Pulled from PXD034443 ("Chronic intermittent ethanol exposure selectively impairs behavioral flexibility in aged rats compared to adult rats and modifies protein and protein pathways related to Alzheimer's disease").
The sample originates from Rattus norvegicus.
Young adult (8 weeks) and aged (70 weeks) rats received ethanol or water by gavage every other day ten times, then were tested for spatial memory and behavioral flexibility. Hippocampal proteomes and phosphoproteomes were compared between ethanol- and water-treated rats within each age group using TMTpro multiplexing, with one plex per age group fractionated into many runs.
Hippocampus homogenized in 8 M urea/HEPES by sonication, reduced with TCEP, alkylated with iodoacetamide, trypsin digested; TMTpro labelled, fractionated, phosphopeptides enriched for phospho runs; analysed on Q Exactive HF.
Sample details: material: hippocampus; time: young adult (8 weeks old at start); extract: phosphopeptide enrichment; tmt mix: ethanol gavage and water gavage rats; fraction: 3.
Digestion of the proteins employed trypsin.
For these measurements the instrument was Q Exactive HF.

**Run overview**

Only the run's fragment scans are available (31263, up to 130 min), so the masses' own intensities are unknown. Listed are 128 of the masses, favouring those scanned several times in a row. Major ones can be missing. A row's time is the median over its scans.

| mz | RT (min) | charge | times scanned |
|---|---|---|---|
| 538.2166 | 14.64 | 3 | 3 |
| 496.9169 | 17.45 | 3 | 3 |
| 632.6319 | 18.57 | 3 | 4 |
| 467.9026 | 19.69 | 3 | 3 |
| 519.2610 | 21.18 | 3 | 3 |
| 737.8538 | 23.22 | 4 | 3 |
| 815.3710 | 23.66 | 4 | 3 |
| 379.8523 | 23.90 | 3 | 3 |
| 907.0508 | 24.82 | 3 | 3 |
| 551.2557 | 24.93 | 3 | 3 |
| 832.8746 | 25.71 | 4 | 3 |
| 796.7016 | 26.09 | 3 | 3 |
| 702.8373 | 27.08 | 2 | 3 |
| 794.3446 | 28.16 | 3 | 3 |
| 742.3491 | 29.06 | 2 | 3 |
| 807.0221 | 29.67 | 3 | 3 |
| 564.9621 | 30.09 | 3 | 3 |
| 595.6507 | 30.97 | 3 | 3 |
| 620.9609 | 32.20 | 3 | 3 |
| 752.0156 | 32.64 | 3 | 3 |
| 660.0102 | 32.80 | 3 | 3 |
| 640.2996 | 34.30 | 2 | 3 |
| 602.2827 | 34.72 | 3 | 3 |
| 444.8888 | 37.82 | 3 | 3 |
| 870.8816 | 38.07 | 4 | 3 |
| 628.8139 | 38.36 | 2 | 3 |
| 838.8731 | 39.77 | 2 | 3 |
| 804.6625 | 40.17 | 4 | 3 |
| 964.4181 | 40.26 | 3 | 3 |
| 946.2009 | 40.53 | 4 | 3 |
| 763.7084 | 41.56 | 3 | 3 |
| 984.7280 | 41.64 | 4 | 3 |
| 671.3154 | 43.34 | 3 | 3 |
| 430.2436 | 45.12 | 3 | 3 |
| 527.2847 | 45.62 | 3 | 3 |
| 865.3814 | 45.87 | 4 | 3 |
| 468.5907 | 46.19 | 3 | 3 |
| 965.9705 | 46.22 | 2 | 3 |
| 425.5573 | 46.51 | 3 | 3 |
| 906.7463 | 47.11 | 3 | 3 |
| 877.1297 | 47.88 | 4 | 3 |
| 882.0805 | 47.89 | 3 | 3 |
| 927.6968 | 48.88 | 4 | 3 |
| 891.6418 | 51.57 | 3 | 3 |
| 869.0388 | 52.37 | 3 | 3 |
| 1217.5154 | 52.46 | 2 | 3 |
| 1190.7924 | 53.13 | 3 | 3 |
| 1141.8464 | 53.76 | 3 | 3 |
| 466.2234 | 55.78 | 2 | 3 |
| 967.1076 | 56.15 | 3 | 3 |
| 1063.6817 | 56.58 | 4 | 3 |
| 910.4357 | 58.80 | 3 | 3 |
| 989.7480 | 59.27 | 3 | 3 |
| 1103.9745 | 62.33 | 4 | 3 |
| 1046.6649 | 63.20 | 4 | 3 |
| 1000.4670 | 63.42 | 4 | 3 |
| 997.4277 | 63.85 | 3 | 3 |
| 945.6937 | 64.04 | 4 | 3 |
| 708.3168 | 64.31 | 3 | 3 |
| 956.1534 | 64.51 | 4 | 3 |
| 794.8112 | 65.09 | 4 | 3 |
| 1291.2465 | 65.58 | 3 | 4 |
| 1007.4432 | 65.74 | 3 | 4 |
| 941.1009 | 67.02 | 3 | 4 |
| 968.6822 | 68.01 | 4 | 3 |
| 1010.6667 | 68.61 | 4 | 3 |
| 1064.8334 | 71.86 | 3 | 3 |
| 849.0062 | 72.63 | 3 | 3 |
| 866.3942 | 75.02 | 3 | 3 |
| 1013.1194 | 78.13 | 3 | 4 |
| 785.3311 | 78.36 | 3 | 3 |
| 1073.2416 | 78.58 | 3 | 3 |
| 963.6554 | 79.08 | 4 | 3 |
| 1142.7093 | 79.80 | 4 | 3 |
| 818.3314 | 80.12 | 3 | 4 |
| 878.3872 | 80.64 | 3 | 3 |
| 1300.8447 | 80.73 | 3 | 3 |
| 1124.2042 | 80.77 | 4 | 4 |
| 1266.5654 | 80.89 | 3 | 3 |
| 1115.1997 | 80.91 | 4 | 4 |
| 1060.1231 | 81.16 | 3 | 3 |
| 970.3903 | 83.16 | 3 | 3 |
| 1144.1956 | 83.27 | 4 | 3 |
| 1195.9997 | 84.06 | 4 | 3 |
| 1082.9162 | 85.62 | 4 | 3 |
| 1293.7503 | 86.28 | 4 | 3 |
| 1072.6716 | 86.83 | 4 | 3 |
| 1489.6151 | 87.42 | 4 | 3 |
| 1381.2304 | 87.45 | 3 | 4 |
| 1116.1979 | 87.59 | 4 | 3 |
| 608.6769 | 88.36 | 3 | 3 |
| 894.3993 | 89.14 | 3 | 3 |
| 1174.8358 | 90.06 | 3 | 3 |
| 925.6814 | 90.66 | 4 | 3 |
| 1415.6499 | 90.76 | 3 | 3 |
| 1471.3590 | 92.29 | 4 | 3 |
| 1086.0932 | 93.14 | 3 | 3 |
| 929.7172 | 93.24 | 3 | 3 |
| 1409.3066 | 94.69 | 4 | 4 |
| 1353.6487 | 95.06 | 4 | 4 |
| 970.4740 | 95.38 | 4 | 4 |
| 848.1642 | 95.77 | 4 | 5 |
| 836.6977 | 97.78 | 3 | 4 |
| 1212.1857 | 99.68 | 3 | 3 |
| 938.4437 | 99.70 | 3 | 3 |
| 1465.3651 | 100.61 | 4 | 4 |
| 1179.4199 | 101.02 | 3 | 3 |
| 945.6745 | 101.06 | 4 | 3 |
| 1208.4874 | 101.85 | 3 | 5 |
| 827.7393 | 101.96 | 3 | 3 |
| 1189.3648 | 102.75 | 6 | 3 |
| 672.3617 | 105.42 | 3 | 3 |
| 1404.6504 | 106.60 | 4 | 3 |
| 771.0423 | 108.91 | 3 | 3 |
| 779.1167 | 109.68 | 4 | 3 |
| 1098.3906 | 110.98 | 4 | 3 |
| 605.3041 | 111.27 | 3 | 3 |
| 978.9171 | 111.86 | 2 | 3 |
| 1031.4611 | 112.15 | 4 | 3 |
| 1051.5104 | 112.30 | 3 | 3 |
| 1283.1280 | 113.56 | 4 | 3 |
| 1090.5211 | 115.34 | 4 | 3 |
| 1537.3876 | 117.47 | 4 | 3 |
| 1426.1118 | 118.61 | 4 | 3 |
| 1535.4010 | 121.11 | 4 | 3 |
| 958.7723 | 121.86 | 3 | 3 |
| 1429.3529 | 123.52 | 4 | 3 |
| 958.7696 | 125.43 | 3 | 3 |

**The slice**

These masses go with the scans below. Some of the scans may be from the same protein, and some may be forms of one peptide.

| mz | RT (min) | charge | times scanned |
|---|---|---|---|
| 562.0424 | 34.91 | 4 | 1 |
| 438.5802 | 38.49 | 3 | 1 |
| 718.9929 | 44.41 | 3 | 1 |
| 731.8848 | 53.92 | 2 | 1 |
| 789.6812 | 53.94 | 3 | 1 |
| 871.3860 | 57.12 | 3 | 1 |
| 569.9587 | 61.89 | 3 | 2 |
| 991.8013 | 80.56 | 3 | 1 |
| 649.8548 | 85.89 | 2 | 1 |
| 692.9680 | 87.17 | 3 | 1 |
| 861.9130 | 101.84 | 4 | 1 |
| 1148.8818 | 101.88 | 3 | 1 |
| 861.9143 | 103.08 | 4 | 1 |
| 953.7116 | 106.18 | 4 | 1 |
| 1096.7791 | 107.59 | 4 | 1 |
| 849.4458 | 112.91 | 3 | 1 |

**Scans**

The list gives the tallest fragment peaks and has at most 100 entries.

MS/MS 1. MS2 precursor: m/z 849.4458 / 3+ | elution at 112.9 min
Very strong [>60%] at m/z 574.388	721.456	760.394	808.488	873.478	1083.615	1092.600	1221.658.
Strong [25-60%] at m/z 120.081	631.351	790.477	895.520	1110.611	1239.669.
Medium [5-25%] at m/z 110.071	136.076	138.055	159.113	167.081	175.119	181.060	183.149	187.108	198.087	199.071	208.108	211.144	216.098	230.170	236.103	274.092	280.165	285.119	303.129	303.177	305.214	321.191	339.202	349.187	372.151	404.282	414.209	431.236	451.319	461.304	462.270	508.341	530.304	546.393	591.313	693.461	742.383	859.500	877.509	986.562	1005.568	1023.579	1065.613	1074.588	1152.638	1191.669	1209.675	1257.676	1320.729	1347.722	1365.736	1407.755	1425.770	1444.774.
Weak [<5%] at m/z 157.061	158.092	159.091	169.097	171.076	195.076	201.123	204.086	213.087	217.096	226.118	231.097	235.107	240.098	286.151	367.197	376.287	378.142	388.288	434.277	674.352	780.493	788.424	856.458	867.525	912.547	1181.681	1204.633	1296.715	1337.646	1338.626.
What each peak is: y1+ +R 175.119, y2+ +Q 303.177, y3+ +Q 431.236, y4+ +V 530.304, y5+ +T 631.351, y6+ +E 760.394, y7+ +L 873.478, y8+ +L 986.562, y9+ +P 1083.615, y11+ +SS(ph) 1337.646, b1+ +(tmtpro)-V 404.282, b2+ +G 461.304, b3+ +I 574.388, b4+ +F 721.456, b5+ +S 808.488, b6+ +S 895.520, b7+ +Q 1023.579, b8+ +S 1110.611, b9+ +V 1209.675, b10+ +S 1296.715, y1-NH3+ 158.092, y2-NH3+ 286.151, y3-NH3+ 414.209, y6-H2O+ 742.383, y7-NH3+ 856.458, y9-H2O+ 1065.613, y10-H3PO4+ 1152.638, y11-H3PO4+ 1239.669, y13-H3PO4+ 1425.770, b5-H2O+ 790.477, b6-H2O+ 877.509, b7-H2O+ 1005.568, b8-H2O+ 1092.600, b9-H2O+ 1191.669, b11-H3PO4+ 1365.736, a1+ 376.287, a3+ 546.393, a4+ 693.461, a5+ 780.493, a6+ 867.525, a9+ 1181.681, int SV-CO 159.113, int SV-H2O 169.097, int PL-CO 183.149, int SV 187.108, int SQ-H2O 198.087, int TV 201.123, int PL 211.144, int ET-H2O 213.087, int SQ 216.098, int FS-H2O 217.096, int ET 231.097, int FS 235.107, int SSQ-H2O 285.119, int SSQ 303.129, int S(ph)PL 378.142, immonium F 120.081, tag ion 305.214
Putative peptide: (tmtpro)-VGIFSSQSVSS(ph)PLLETVQQR [0.99]

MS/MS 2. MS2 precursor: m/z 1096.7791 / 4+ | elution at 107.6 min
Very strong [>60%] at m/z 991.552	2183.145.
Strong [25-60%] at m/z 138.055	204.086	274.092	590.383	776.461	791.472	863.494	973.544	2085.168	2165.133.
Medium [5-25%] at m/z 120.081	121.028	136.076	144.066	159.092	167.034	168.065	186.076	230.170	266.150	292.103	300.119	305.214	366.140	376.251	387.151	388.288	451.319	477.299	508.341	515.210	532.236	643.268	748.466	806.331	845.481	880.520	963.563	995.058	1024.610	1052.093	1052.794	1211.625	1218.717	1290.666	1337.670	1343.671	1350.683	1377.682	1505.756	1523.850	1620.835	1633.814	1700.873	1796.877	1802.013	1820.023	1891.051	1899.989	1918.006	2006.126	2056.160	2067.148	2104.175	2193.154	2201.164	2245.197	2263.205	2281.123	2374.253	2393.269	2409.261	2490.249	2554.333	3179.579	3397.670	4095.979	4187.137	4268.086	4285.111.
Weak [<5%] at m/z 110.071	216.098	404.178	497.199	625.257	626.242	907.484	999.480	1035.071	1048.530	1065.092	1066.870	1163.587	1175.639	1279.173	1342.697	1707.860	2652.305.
What each peak is: y1+ +K(tmtpro) 451.319, y2+ +G 508.341, y4+ +PW 791.472, y7+ +PRS(ph) 1211.625, y17+ 2281.123, b1+ +(tmtpro)-A 376.251, b2+ +T 477.299, b3+ +L 590.383, b4+ +W 776.461, b5+ +S 863.494, b6+ +Q 991.552, b8+ +PS 1175.639, b9+ +D 1290.666, b11+ +SQ 1505.756, b12+ +Q 1633.814, b13+ +Y 1796.877, y11-H3PO4+ 1620.835, y12-H3PO4+ 1707.860, y14-H3PO4+ 1918.006, y14-H2O++ 999.480, y17-H3PO4+ 2183.145, y19-H3PO4+ 2490.249, b5-H2O+ 845.481, b6-H2O+ 973.544, a4+ 748.466, a6+ 963.563, int SQ 216.098, int PPA 266.150, int PSD 300.119, int PSDS 387.151, int PSDSQ 515.210, int PSDSQQ 643.268, immonium F 120.081, immonium Y 136.076, immonium W 159.092, tag ion 305.214
Putative peptide: (tmtpro)-ATLWSQPSDSQQYFC(cam)PPAPLSPS(ph)SRPRS(ph)PWGK(tmtpro) [0.35]; else (tmtpro)-ATLWSQPSDSQQYFC(cam)PPAPLSPSS(ph)RPRS(ph)PWGK(tmtpro) [0.30]; else (tmtpro)-ATLWSQPSDSQQYFC(cam)PPAPLS(ph)PSSRPRS(ph)PWGK(tmtpro) [0.30]

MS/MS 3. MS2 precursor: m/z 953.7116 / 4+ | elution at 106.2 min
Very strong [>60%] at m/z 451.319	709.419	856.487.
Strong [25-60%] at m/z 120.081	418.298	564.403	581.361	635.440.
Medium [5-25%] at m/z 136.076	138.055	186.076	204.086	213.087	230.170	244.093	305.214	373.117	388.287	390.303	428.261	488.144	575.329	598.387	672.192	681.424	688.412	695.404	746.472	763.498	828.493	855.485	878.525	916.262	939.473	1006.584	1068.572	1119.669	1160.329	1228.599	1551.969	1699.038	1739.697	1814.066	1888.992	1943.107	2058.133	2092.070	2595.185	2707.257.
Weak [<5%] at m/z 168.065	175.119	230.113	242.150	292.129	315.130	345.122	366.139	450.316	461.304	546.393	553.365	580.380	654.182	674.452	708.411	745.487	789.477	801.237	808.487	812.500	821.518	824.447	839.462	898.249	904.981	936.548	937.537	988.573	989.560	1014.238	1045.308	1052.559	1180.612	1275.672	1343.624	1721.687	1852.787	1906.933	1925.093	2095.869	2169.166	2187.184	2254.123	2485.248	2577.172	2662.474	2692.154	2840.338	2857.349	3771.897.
What each peak is: y1+ +K(tmtpro) 451.319, y2+ +L 564.403, y3+ +A 635.440, y4+ +Q 763.498, y5+ +D 878.525, y6+ +Q 1006.584, y7+ +L 1119.669, y8+ +K(tmtpro) 1551.969, y9+ +F 1699.038, y10+ +D 1814.066, y11+ +E 1943.107, y12+ +D 2058.133, y13+ +E 2187.184, b1+ +(tmtpro)-I 418.298, b2+ +Y 581.361, b3+ +Q 709.419, b4+ +F 856.487, b6+ +PD 1068.572, b7+ +C(cam) 1228.599, b8+ +D 1343.624, y2-H2O+ 546.393, y4-H2O+ 745.487, y4-NH3+ 746.472, y6-H2O+ 988.573, y6-NH3+ 989.560, y11-H2O+ 1925.093, y13-H2O+ 2169.166, b4-NH3+ 839.462, b16-H3PO4+ 2595.185, a1+ 390.303, a2+ 553.365, a3+ 681.424, a4+ 828.493, int PD 213.087, int LQ 242.150, int QD 244.093, int YQ 292.129, int DQA 315.130, int PDC(cam) 373.117, int PDC(cam)D 488.144, int FK(tmtpro) 580.380, int K(tmtpro)LQ 674.452, int DFK(tmtpro) 695.404, int K(tmtpro)LQD 789.477, int DFK(tmtpro)L 808.487, int FK(tmtpro)LQ 821.518, int EDFK(tmtpro) 824.447, immonium F 120.081, immonium Y 136.076, tag ion 305.214
Putative peptide: (tmtpro)-IYQFPDC(cam)DS(ph)DEDEDFK(tmtpro)LQDQALK(tmtpro) [0.99]

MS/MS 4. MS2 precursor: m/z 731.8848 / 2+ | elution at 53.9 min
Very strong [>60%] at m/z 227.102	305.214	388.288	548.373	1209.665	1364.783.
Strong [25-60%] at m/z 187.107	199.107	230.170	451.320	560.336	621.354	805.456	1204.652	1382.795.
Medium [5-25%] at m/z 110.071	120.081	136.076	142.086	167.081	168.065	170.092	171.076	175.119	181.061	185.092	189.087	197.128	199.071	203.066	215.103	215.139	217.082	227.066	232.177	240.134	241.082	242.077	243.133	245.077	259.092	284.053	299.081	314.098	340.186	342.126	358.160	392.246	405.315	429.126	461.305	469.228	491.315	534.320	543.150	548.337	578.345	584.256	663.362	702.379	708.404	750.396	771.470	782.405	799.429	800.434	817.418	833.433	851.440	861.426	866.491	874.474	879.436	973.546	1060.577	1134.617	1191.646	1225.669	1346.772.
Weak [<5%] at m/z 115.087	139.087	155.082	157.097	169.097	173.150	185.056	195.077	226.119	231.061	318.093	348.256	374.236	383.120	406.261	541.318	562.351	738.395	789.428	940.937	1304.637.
What each peak is: y1+ +K(tmtpro) 451.320, y2+ +P 548.373, y3+ +C(cam) 708.404, y4+ +P 805.456, b1+ +(tmtpro)-S 392.246, b2+ +V 491.315, y5-H3PO4+ 874.474, y6-H3PO4+ 973.546, b3-H3PO4+ 560.336, b5-H3PO4+ 817.418, tag ion 305.214
Putative peptide: (tmtpro)-SVS(ph)PC(cam)PK(tmtpro) [0.99]

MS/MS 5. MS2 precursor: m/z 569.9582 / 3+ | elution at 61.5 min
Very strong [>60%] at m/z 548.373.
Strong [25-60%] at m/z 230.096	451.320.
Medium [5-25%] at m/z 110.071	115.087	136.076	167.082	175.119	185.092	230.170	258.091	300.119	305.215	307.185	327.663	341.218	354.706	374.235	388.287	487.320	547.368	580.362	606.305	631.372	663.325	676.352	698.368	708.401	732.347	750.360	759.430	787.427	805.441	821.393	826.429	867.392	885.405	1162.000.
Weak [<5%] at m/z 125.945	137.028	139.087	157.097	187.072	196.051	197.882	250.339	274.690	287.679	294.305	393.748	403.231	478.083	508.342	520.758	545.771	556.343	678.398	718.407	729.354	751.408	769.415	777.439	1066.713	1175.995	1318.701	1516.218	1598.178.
What each peak is: y1+ +K(tmtpro) 451.320, y2+ +P 548.373, y2++ 274.690, y3+ +C(cam) 708.401, y3++ 354.706, y4++ +P 403.231, b4+ 729.354, b2-H3PO4+ 487.320, b4-H3PO4+ 631.372, b5-H3PO4+ 718.407, b6-H2O+ 885.405, tag ion 305.215
Putative peptide: (tmtpro)-S(ph)LSGSSPC(cam)PK(tmtpro) [0.90]; else (tmtpro)-SLS(ph)GSSPC(cam)PK(tmtpro) [0.05]

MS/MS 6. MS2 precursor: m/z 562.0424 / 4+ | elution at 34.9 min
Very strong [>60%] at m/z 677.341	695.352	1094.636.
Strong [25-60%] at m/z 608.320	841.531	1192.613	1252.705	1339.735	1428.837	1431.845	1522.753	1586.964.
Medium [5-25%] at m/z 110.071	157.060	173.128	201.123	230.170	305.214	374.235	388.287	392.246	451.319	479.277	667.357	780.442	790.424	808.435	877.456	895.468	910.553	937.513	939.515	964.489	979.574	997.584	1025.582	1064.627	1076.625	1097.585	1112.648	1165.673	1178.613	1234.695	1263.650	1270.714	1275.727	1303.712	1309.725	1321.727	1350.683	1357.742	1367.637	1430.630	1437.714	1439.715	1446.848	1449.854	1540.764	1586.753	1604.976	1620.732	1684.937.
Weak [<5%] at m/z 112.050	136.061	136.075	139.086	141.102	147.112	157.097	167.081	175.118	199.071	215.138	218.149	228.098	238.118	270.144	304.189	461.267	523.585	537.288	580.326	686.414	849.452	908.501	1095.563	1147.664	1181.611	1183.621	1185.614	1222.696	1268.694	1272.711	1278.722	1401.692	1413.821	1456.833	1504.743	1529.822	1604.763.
What each peak is: y1+ +K(tmtpro) 451.319, y4+ +PHR 841.531, y6+ +SS(ph) 1095.563, y7+ +P 1192.613, y8+ +A 1263.650, y9+ +S 1350.683, y10+ +S 1437.714, b1+ +(tmtpro)-S 392.246, b2+ +S 479.277, b3+ +E 608.320, b4+ +S 695.352, b5+ +L 808.435, b6+ +S 895.468, y5-H3PO4+ 910.553, y6-H3PO4+ 997.584, y7-H3PO4+ 1094.636, y8-H3PO4+ 1165.673, y9-H3PO4+ 1252.705, y10-H3PO4+ 1339.735, b2-H2O+ 461.267, b4-H2O+ 677.341, b5-H2O+ 790.424, b6-H2O+ 877.456, b7-H2O+ 964.489, b13-H3PO4+ 1540.764, b13-H2O+ 1620.732, a3+ 580.326, a4+ 667.357, a5+ 780.442, int SL-CO 173.128, int SL 201.123, immonium H 110.071, tag ion 305.214
Putative peptide: (tmtpro)-SSESLSSAPSS(ph)PHRK(tmtpro) [0.95]

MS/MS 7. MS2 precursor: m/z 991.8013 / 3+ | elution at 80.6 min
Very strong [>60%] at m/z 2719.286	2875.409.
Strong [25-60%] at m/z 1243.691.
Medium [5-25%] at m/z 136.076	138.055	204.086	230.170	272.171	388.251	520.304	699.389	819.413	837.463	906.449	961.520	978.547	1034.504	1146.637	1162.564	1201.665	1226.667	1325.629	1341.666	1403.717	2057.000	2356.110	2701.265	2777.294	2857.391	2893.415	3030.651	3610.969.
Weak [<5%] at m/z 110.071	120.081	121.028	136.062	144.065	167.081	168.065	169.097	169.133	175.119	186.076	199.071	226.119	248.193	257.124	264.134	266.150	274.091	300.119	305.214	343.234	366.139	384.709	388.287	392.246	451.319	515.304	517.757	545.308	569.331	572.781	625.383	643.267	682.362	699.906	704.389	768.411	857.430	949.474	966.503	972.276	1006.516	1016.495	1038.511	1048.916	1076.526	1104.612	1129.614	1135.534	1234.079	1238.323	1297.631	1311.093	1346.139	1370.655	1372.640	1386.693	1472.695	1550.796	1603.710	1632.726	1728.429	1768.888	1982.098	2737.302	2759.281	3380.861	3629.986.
What each peak is: y1+ +R 175.119, y2+ +P 272.171, y4+ +SR 515.304, y6+ +PS 699.389, y9+ +PLS(ph) 1076.526, y12+ +PPA 1341.666, b1+ +(tmtpro)-S 392.246, b2+ +Q 520.304, b4+ +PS 704.389, b5+ +D 819.413, b6+ +S 906.449, b7+ +Q 1034.504, b8+ +Q 1162.564, b9+ +Y 1325.629, b10+ +F 1472.695, b11+ +C(cam) 1632.726, y6-NH3+ 682.362, y7-H3PO4+ 768.411, y7-H3PO4++ 384.709, y9-H3PO4+ 978.547, y11-H3PO4+ 1146.637, y12-H3PO4+ 1243.691, y13-H3PO4+ 1403.717, y14-H3PO4+ 1550.796, y15-H3PO4++ 857.430, y18-H3PO4+ 2057.000, y21-H3PO4+ 2356.110, b7-H2O+ 1016.495, a7+ 1006.516, a9+ 1297.631, int PA 169.097, int QP 226.119, int QQ 257.124, int PPA 266.150, int PSD 300.119, int PSDSQQ 643.267, immonium F 120.081, immonium Y 136.076, tag ion 305.214
Putative peptide: (tmtpro)-SQPSDSQQYFC(cam)PPAPLS(ph)PSSRPR [0.99]

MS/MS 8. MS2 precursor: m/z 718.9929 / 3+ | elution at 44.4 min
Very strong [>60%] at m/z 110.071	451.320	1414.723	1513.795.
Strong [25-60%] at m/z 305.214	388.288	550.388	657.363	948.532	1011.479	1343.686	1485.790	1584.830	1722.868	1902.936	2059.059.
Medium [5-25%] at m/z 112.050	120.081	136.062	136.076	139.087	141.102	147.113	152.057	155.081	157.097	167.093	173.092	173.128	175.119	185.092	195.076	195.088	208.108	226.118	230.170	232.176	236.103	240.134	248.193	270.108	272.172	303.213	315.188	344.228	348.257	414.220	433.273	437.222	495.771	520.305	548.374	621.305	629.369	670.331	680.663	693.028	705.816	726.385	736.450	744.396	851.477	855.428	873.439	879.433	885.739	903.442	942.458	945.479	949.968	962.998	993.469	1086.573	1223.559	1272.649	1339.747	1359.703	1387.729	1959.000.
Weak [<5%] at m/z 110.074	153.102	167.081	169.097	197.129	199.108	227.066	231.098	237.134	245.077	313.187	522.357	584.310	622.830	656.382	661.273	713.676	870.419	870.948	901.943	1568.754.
What each peak is: y1+ +K(tmtpro) 451.320, y2+ +V 550.388, y4+ +GE 736.450, y5+ +D 851.477, y6+ +P 948.532, b1+ +(tmtpro)-Q 433.273, b2+ +S 520.305, b3+ +H 657.363, b4+ +S 744.396, b5+ +E 873.439, b5++ 437.222, b4-H2O+ 726.385, b5-H2O+ 855.428, b6-H3PO4+ 942.458, b9-H3PO4++ 661.273, a3+ 629.369, int PDG 270.108, immonium H 110.071, tag ion 305.214
Putative peptide: (tmtpro)-QSHSES(ph)S(ph)PDGEVK(tmtpro) [0.99]

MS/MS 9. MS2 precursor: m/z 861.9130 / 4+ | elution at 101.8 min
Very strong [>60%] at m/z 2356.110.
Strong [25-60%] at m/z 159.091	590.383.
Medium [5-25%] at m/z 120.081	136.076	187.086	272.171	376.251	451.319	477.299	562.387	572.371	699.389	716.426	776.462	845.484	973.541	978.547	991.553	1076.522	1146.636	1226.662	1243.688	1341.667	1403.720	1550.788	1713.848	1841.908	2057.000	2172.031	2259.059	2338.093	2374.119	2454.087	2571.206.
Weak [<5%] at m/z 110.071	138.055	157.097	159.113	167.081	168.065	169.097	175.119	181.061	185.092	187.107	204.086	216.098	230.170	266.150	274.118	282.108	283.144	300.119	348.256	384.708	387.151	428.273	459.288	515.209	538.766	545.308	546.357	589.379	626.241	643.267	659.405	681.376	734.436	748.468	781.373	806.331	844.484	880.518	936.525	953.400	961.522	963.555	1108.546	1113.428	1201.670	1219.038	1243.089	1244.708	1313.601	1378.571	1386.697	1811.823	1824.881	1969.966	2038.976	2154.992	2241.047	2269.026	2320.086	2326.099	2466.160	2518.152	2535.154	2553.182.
Relative to scan 7, the neutral mass is about 471.24 Da heavier. The peaks in common include scan 7's y1+, y2+, y6+, y9+ and y12+. Moved by the same mass: scan 7's b2+ to 991.553 (b6+ here).
What each peak is: y1+ +R 175.119, y2+ +P 272.171, y3+ +R 428.273, y6+ +PSS 699.389, y9+ +PLS(ph) 1076.522, y9++ 538.766, y12+ +PPA 1341.667, y15+ +YFC(cam) 1811.823, y18+ +SQQ 2154.992, y21+ +PSD 2454.087, b1+ +(tmtpro)-A 376.251, b2+ +T 477.299, b3+ +L 590.383, b4+ +W 776.462, b6+ +SQ 991.553, b19+ 2466.160, y6-H2O+ 681.376, y7-H3PO4++ 384.708, y9-H3PO4+ 978.547, y11-H3PO4+ 1146.636, y12-H3PO4+ 1243.688, y13-H3PO4+ 1403.720, y14-H3PO4+ 1550.788, y15-H3PO4+ 1713.848, y16-H3PO4+ 1841.908, y17-H3PO4+ 1969.966, y18-H3PO4+ 2057.000, y19-H3PO4+ 2172.031, y20-H3PO4+ 2259.059, y21-H3PO4+ 2356.110, y21-NH3++ 1219.038, y23-H3PO4+ 2571.206, b2-H2O+ 459.288, b3-H2O+ 572.371, b5-H2O+ 845.484, b6-H2O+ 973.541, a1+ 348.256, a3+ 562.387, a4+ 748.468, a6+ 963.555, int PS-CO 157.097, int PS-H2O 167.081, int PA 169.097, int PS 185.092, int SQ 216.098, int PPA 266.150, int WS 274.118, int PSD-H2O 282.108, int PSD 300.119, int PSDS 387.151, int PSDSQ 515.209, int PSDSQQ 643.267, immonium F 120.081, immonium Y 136.076, immonium W 159.091
Putative peptide: (tmtpro)-ATLWSQPSDSQQYFC(cam)PPAPLS(ph)PSSRPR [0.98]

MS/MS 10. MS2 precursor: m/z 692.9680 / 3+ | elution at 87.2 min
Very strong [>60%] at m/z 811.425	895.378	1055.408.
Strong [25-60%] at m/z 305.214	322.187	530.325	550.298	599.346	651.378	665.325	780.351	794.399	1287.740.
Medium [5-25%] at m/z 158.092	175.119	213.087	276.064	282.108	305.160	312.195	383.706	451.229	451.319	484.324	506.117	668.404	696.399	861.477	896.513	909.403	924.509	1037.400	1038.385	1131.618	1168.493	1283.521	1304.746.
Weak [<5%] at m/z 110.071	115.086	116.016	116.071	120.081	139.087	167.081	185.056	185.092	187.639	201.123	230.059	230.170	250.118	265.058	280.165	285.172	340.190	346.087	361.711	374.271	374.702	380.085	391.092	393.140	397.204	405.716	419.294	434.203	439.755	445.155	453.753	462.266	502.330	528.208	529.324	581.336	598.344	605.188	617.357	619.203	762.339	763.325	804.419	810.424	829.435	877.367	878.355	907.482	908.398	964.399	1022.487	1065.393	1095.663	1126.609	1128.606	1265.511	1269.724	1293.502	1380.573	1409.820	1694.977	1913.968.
What each peak is: y1+ +R 175.119, y2+ +F 322.187, y3+ +E 451.229, y4+ +V 550.298, y5+ +D 665.325, y6+ +D 780.351, y7+ +D 895.378, y8+ +C(cam) 1055.408, y8++ 528.208, y9+ +L 1168.493, y10+ +D 1283.521, y11+ +P 1380.573, b2+ +(tmtpro)-PQ 530.325, b5+ +S(ph)PD 909.403, b6+ +L 1022.487, y1-NH3+ 158.092, y2-NH3+ 305.160, y3-NH3+ 434.203, y6-H2O+ 762.339, y6-NH3+ 763.325, y7-H2O+ 877.367, y7-NH3+ 878.355, y8-H2O+ 1037.400, y8-NH3+ 1038.385, y10-H2O+ 1265.511, b3-H3PO4+ 599.346, b4-H3PO4+ 696.399, b5-H3PO4+ 811.425, b6-H3PO4+ 924.509, a1+ 374.271, a2+ 502.330, int PD-CO 185.092, int PD 213.087, int S(ph)P 265.058, int C(cam)D 276.064, int DDD 346.087, int S(ph)PD 380.085, int C(cam)DD 391.092, int DDDV 445.155, int C(cam)DDD 506.117, immonium F 120.081, tag ion 305.214
Putative peptide: (tmtpro)-PQS(ph)PDLC(cam)DDDVEFR [0.99]

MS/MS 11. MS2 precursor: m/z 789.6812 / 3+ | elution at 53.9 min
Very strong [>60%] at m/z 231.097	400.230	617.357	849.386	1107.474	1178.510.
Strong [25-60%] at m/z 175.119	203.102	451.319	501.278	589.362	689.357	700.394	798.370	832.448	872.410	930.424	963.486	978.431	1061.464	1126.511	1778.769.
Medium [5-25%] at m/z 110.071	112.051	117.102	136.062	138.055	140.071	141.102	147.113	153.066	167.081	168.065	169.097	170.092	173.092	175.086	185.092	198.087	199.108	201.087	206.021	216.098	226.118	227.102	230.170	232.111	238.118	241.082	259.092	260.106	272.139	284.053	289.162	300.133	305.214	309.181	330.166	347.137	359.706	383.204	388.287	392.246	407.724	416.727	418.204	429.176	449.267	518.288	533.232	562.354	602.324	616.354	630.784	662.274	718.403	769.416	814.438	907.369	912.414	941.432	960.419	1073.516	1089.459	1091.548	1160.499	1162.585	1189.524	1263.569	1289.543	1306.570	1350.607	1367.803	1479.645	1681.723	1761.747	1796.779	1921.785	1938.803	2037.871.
What each peak is: y1+ +R 175.119, y3+ +PQ 400.230, y4+ +T 501.278, y5+ +T 602.324, y6+ +S 689.357, y7+ +C(cam) 849.386, y8+ +E 978.431, y9+ +E 1107.474, y10+ +A 1178.510, y11+ +Q 1306.570, b1+ +(tmtpro)-S 392.246, b2+ +G 449.267, b6+ 930.424, b7+ +M 1061.464, b8+ +Q 1189.524, y3-NH3+ 383.204, y8-H2O+ 960.419, y9-H2O+ 1089.459, y10-H2O+ 1160.499, y11-NH3+ 1289.543, b3-H3PO4+ 518.288, b4-H3PO4+ 617.357, b5-H3PO4+ 718.403, b5-H2O+ 798.370, b6-H3PO4+ 832.448, b6-H2O+ 912.414, b7-H3PO4+ 963.486, b8-H3PO4+ 1091.548, b9-H3PO4+ 1162.585, int AE-CO 173.092, int TT-H2O 185.092, int TN-H2O 198.087, int TP 199.108, int AE 201.087, int TT 203.102, int TN 216.098, int PQ 226.118, int EE-CO 231.097, int MQ-CO 232.111, int EE-H2O 241.082, int EE 259.092, int MQ 260.106, int TNM 347.137, tag ion 305.214
Putative peptide: (tmtpro)-SGS(ph)VTNMQAEEC(cam)STTPQR [0.99]

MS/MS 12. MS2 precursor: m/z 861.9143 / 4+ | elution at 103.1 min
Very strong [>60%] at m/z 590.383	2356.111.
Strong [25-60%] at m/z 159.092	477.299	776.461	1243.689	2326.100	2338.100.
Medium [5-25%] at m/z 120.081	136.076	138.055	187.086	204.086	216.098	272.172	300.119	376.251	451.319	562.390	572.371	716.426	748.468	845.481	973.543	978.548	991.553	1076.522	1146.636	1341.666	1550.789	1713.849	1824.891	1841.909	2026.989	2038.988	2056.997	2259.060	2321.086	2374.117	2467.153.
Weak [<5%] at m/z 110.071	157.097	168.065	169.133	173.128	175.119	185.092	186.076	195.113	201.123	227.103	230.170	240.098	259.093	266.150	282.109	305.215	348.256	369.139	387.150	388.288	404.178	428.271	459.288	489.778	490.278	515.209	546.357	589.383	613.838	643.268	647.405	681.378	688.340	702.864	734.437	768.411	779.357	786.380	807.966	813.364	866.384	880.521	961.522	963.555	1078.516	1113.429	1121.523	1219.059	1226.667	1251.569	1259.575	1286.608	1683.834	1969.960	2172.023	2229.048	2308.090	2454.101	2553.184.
The same precursor as scan 9. A modification may sit on another residue here, which would move the fragments between the two sites. Shared peaks include that scan's b4+, b6+, y1+, y2+, y3+, y9+, y12+ and y21+.
What each peak is: y1+ +R 175.119, y2+ +P 272.172, y3+ +R 428.271, y6+ +PSS(ph) 779.357, y7+ +S 866.384, y9+ +PL 1076.522, y12+ +PPA 1341.666, y21+ 2454.101, b1+ +(tmtpro)-A 376.251, b2+ +T 477.299, b3+ +L 590.383, b4+ +W 776.461, b6+ +SQ 991.553, y6-H3PO4+ 681.378, y7-H3PO4+ 768.411, y9-H3PO4+ 978.548, y9-H3PO4++ 489.778, y11-H3PO4+ 1146.636, y12-H3PO4+ 1243.689, y14-H3PO4+ 1550.789, y15-H3PO4+ 1713.849, y16-H3PO4+ 1841.909, y17-H3PO4+ 1969.960, y18-H3PO4+ 2056.997, y19-H3PO4+ 2172.023, y20-H3PO4+ 2259.060, y21-H3PO4+ 2356.111, b2-H2O+ 459.288, b3-H2O+ 572.371, b5-H2O+ 845.481, b6-H2O+ 973.543, a1+ 348.256, a3+ 562.390, a4+ 748.468, a6+ 963.555, int PS-CO 157.097, int LS-CO 173.128, int PS 185.092, int PP 195.113, int LS 201.123, int SQ 216.098, int PPA 266.150, int PSD-H2O 282.109, int PSD 300.119, int PSDS 387.150, int PSDSQ 515.209, int PSDSQQ 643.268, immonium F 120.081, immonium Y 136.076, immonium W 159.092, tag ion 305.215
Putative peptide: (tmtpro)-ATLWSQPSDSQQYFC(cam)PPAPLSPSS(ph)RPR [0.50]; else (tmtpro)-ATLWSQPSDSQQYFC(cam)PPAPLSPS(ph)SRPR [0.45]

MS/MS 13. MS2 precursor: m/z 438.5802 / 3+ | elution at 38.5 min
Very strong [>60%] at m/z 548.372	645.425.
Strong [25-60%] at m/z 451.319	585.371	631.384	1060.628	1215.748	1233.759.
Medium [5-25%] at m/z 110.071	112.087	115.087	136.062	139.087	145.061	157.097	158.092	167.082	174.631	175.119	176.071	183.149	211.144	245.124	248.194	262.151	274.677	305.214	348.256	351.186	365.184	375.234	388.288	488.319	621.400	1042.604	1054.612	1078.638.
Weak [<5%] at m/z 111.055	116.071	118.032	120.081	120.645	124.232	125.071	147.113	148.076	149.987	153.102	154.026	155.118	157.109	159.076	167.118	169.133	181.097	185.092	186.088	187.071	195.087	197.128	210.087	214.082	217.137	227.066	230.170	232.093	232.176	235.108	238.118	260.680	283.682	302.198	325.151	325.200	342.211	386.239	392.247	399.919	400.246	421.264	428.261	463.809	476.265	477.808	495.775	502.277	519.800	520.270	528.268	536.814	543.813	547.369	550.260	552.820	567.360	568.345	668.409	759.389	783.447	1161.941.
What each peak is: y1+ +R 175.119, y2+ +S 262.151, y3+ +I 375.234, y4+ +L 488.319, y5+ +P 585.371, b1+ +(tmtpro)-S 392.247, b2++ +R 274.677, b3++ +T(ph) 365.184, y1-H2O+ 157.109, y1-NH3+ 158.092, y2-NH3+ 245.124, y5-H2O+ 567.360, y5-NH3+ 568.345, y6-H3PO4+ 668.409, b3-H3PO4+ 631.384, b5-H3PO4++ 421.264, b6-H3PO4++ 477.808, immonium R-NH3 112.087, tag ion 305.214
Putative peptide: (tmtpro)-SRT(ph)PLISR [0.99]

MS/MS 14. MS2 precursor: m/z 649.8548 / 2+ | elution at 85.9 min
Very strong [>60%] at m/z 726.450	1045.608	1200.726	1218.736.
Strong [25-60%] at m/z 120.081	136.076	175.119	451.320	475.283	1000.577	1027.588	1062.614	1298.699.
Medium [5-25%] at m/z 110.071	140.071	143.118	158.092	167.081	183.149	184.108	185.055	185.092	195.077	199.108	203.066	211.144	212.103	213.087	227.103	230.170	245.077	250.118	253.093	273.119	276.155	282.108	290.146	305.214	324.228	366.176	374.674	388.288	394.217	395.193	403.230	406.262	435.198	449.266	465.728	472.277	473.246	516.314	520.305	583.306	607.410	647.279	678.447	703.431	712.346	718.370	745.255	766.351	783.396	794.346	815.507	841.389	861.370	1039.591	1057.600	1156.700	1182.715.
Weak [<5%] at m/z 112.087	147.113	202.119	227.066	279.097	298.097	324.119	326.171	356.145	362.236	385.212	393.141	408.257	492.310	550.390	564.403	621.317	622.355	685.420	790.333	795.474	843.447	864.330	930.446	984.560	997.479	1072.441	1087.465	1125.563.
What each peak is: y1+ +R 175.119, y2+ +D 290.146, y3+ +L 403.230, y4+ +L 516.314, y6+ +PL 726.450, b1+ +(tmtpro)-T 406.262, b4+ +S(ph)PL 783.396, y1-NH3+ 158.092, y2-NH3+ 273.119, y7-H3PO4+ 795.474, b2-H3PO4+ 475.283, b4-H3PO4+ 685.420, parent+ 1298.699, immonium R-NH3 112.087, tag ion 305.214
Putative peptide: (tmtpro)-TS(ph)PLLLDR [0.99]

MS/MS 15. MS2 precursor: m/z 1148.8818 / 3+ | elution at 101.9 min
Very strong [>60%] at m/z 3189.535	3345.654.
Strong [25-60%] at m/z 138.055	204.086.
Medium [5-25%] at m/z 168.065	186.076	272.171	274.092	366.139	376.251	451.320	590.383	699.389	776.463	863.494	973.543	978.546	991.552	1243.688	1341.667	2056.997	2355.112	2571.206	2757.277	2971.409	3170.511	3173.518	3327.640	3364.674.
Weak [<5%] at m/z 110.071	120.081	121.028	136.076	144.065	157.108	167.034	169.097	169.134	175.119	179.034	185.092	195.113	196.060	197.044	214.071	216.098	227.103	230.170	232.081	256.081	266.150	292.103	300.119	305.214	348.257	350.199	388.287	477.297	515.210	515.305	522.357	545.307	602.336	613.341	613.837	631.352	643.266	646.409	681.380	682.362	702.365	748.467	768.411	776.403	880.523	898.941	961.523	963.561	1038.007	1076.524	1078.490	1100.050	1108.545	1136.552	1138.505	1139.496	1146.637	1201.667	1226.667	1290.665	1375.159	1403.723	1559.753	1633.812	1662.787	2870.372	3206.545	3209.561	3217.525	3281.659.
The same neutral mass as scan 9, at another charge and at about the same time. Recurring here: that scan's b3+, b4+, b6+, y1+, y2+, y6+, y9+ and y12+.
What each peak is: y1+ +R 175.119, y2+ +P 272.171, y4+ +SR 515.305, y5+ +S 602.336, y6+ +P 699.389, y6++ 350.199, y9+ +PLS(ph) 1076.524, y12+ +PPA 1341.667, b1+ +(tmtpro)-A 376.251, b2+ +T 477.297, b3+ +L 590.383, b4+ +W 776.463, b5+ +S 863.494, b6+ +Q 991.552, b9+ +PSD 1290.665, b12+ +SQQ 1633.812, y1-H2O+ 157.108, y6-H2O+ 681.380, y6-NH3+ 682.362, y7-H3PO4+ 768.411, y9-H3PO4+ 978.546, y11-H3PO4+ 1146.637, y12-H3PO4+ 1243.688, y13-H3PO4+ 1403.723, y13-H3PO4++ 702.365, y18-H3PO4+ 2056.997, y23-H3PO4+ 2571.206, y24-H3PO4+ 2757.277, y25-H3PO4+ 2870.372, y26-H3PO4+ 2971.409, b6-H2O+ 973.543, a1+ 348.257, a4+ 748.467, a6+ 963.561, int PPA 266.150, int PSD 300.119, int PSDSQ 515.210, int PSDSQQ 643.266, immonium F 120.081, immonium Y 136.076, tag ion 305.214
Putative peptide: (tmtpro)-ATLWSQPSDSQQYFC(cam)PPAPLS(ph)PSSRPR [0.99]

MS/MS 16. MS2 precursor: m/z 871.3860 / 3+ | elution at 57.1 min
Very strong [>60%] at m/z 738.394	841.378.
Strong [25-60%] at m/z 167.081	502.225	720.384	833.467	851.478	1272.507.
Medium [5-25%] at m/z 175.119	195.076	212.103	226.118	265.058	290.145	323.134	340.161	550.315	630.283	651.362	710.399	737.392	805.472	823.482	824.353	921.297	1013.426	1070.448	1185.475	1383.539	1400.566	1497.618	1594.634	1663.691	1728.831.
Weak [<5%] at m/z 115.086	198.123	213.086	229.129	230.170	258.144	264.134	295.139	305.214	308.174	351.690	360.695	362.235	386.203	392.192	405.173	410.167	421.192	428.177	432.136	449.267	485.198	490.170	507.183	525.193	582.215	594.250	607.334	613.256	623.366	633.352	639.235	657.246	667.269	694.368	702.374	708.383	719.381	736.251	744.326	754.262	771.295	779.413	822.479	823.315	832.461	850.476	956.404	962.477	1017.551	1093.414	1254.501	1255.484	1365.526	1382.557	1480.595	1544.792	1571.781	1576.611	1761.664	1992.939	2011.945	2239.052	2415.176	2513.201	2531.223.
What each peak is: y1+ +R 175.119, y2+ +D 290.145, y3+ +D 405.173, y4+ +P 502.225, y5+ +Q 630.283, y6+ +N 744.326, y7+ +P 841.378, y7++ 421.192, y8+ +D 956.404, y9+ +G 1013.426, y10+ +G 1070.448, y11+ +D 1185.475, y12+ +S 1272.507, y13+ +Q 1400.566, y14+ +P 1497.618, y16+ +PS(ph) 1761.664, b1+ +(tmtpro)-G 362.235, b2+ +S 449.267, b3+ +T 550.315, b4+ +T 651.362, b5+ +S 738.394, b6+ +I 851.478, y4-NH3+ 485.198, y5-NH3+ 613.256, y7-NH3+ 824.353, y12-H2O+ 1254.501, y12-NH3+ 1255.484, y13-H2O+ 1382.557, y13-NH3+ 1383.539, y14-NH3+ 1480.595, y16-H3PO4+ 1663.691, b4-H2O+ 633.352, b5-H2O+ 720.384, b6-H2O+ 833.467, b8-H3PO4+ 1017.551, a4+ 623.366, a5+ 710.399, a6+ 823.482, int PQ-CO 198.123, int PN 212.103, int DP 213.086, int PQ 226.118, int PS(ph) 265.058, int PNQ 340.161, int PQSD 428.177, int PS(ph)PQ 490.170, int PNQPDD 667.269, tag ion 305.214
Putative peptide: (tmtpro)-GSTTSIPS(ph)PQSDGGDPNQPDDR [0.99]

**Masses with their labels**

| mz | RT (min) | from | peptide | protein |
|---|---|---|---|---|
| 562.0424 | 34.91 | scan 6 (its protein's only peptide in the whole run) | (tmtpro)-SSESLSSAPSS(ph)PHRK(tmtpro) | Dop1b (rests on one peptide) |
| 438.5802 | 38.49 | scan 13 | (tmtpro)-SRT(ph)PLISR | Srrm2 |
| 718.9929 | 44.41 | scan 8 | (tmtpro)-QSHSES(ph)S(ph)PDGEVK(tmtpro) | Srrm2 |
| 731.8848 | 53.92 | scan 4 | (tmtpro)-SVS(ph)PC(cam)PK(tmtpro) | Srrm2 |
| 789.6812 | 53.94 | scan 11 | (tmtpro)-SGS(ph)VTNMQAEEC(cam)STTPQR | Srrm2 |
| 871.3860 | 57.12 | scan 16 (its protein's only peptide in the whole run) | (tmtpro)-GSTTSIPS(ph)PQSDGGDPNQPDDR | Mb21d2 (rests on one peptide) |
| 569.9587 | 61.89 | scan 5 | (tmtpro)-S(ph)LSGSSPC(cam)PK(tmtpro) (site uncertain) | Srrm2 |
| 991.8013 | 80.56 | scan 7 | (tmtpro)-SQPSDSQQYFC(cam)PPAPLS(ph)PSSRPR | Septin4 |
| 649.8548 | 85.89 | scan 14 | (tmtpro)-TS(ph)PLLLDR | Srrm2 |
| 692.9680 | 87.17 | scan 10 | (tmtpro)-PQS(ph)PDLC(cam)DDDVEFR | Septin4 |
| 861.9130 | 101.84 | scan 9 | (tmtpro)-ATLWSQPSDSQQYFC(cam)PPAPLS(ph)PSSRPR | Septin4 |
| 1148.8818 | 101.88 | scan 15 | (tmtpro)-ATLWSQPSDSQQYFC(cam)PPAPLS(ph)PSSRPR | Septin4 |
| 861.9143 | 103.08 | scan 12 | (tmtpro)-ATLWSQPSDSQQYFC(cam)PPAPLSPSS(ph)RPR (site uncertain) | Septin4 |
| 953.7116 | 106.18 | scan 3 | (tmtpro)-IYQFPDC(cam)DS(ph)DEDEDFK(tmtpro)LQDQALK(tmtpro) | Septin4 |
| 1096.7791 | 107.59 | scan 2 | (tmtpro)-ATLWSQPSDSQQYFC(cam)PPAPLSPS(ph)SRPRS(ph)PWGK(tmtpro) (site uncertain) | Septin4 |
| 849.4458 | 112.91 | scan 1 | (tmtpro)-VGIFSSQSVSS(ph)PLLETVQQR | Srrm2 |

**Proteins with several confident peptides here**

- Scans 1, 4, 5, 8, 11, 13 and 14: 7 peptides of Serine/arginine repetitive matrix 2 (Srrm2, A0A8I6A2Y2). These scans cover residues 772-781, 826-856, 925-931, 1352-1371, 1837-1844 and 2353-2360 of its 2707 residues.
- Scans 2, 3, 7, 9, 10, 12 and 15: 5 peptides of Septin-4 (Septin4, A0A096MJN4). These scans cover residues 47-92 and 298-320 of its 459 residues.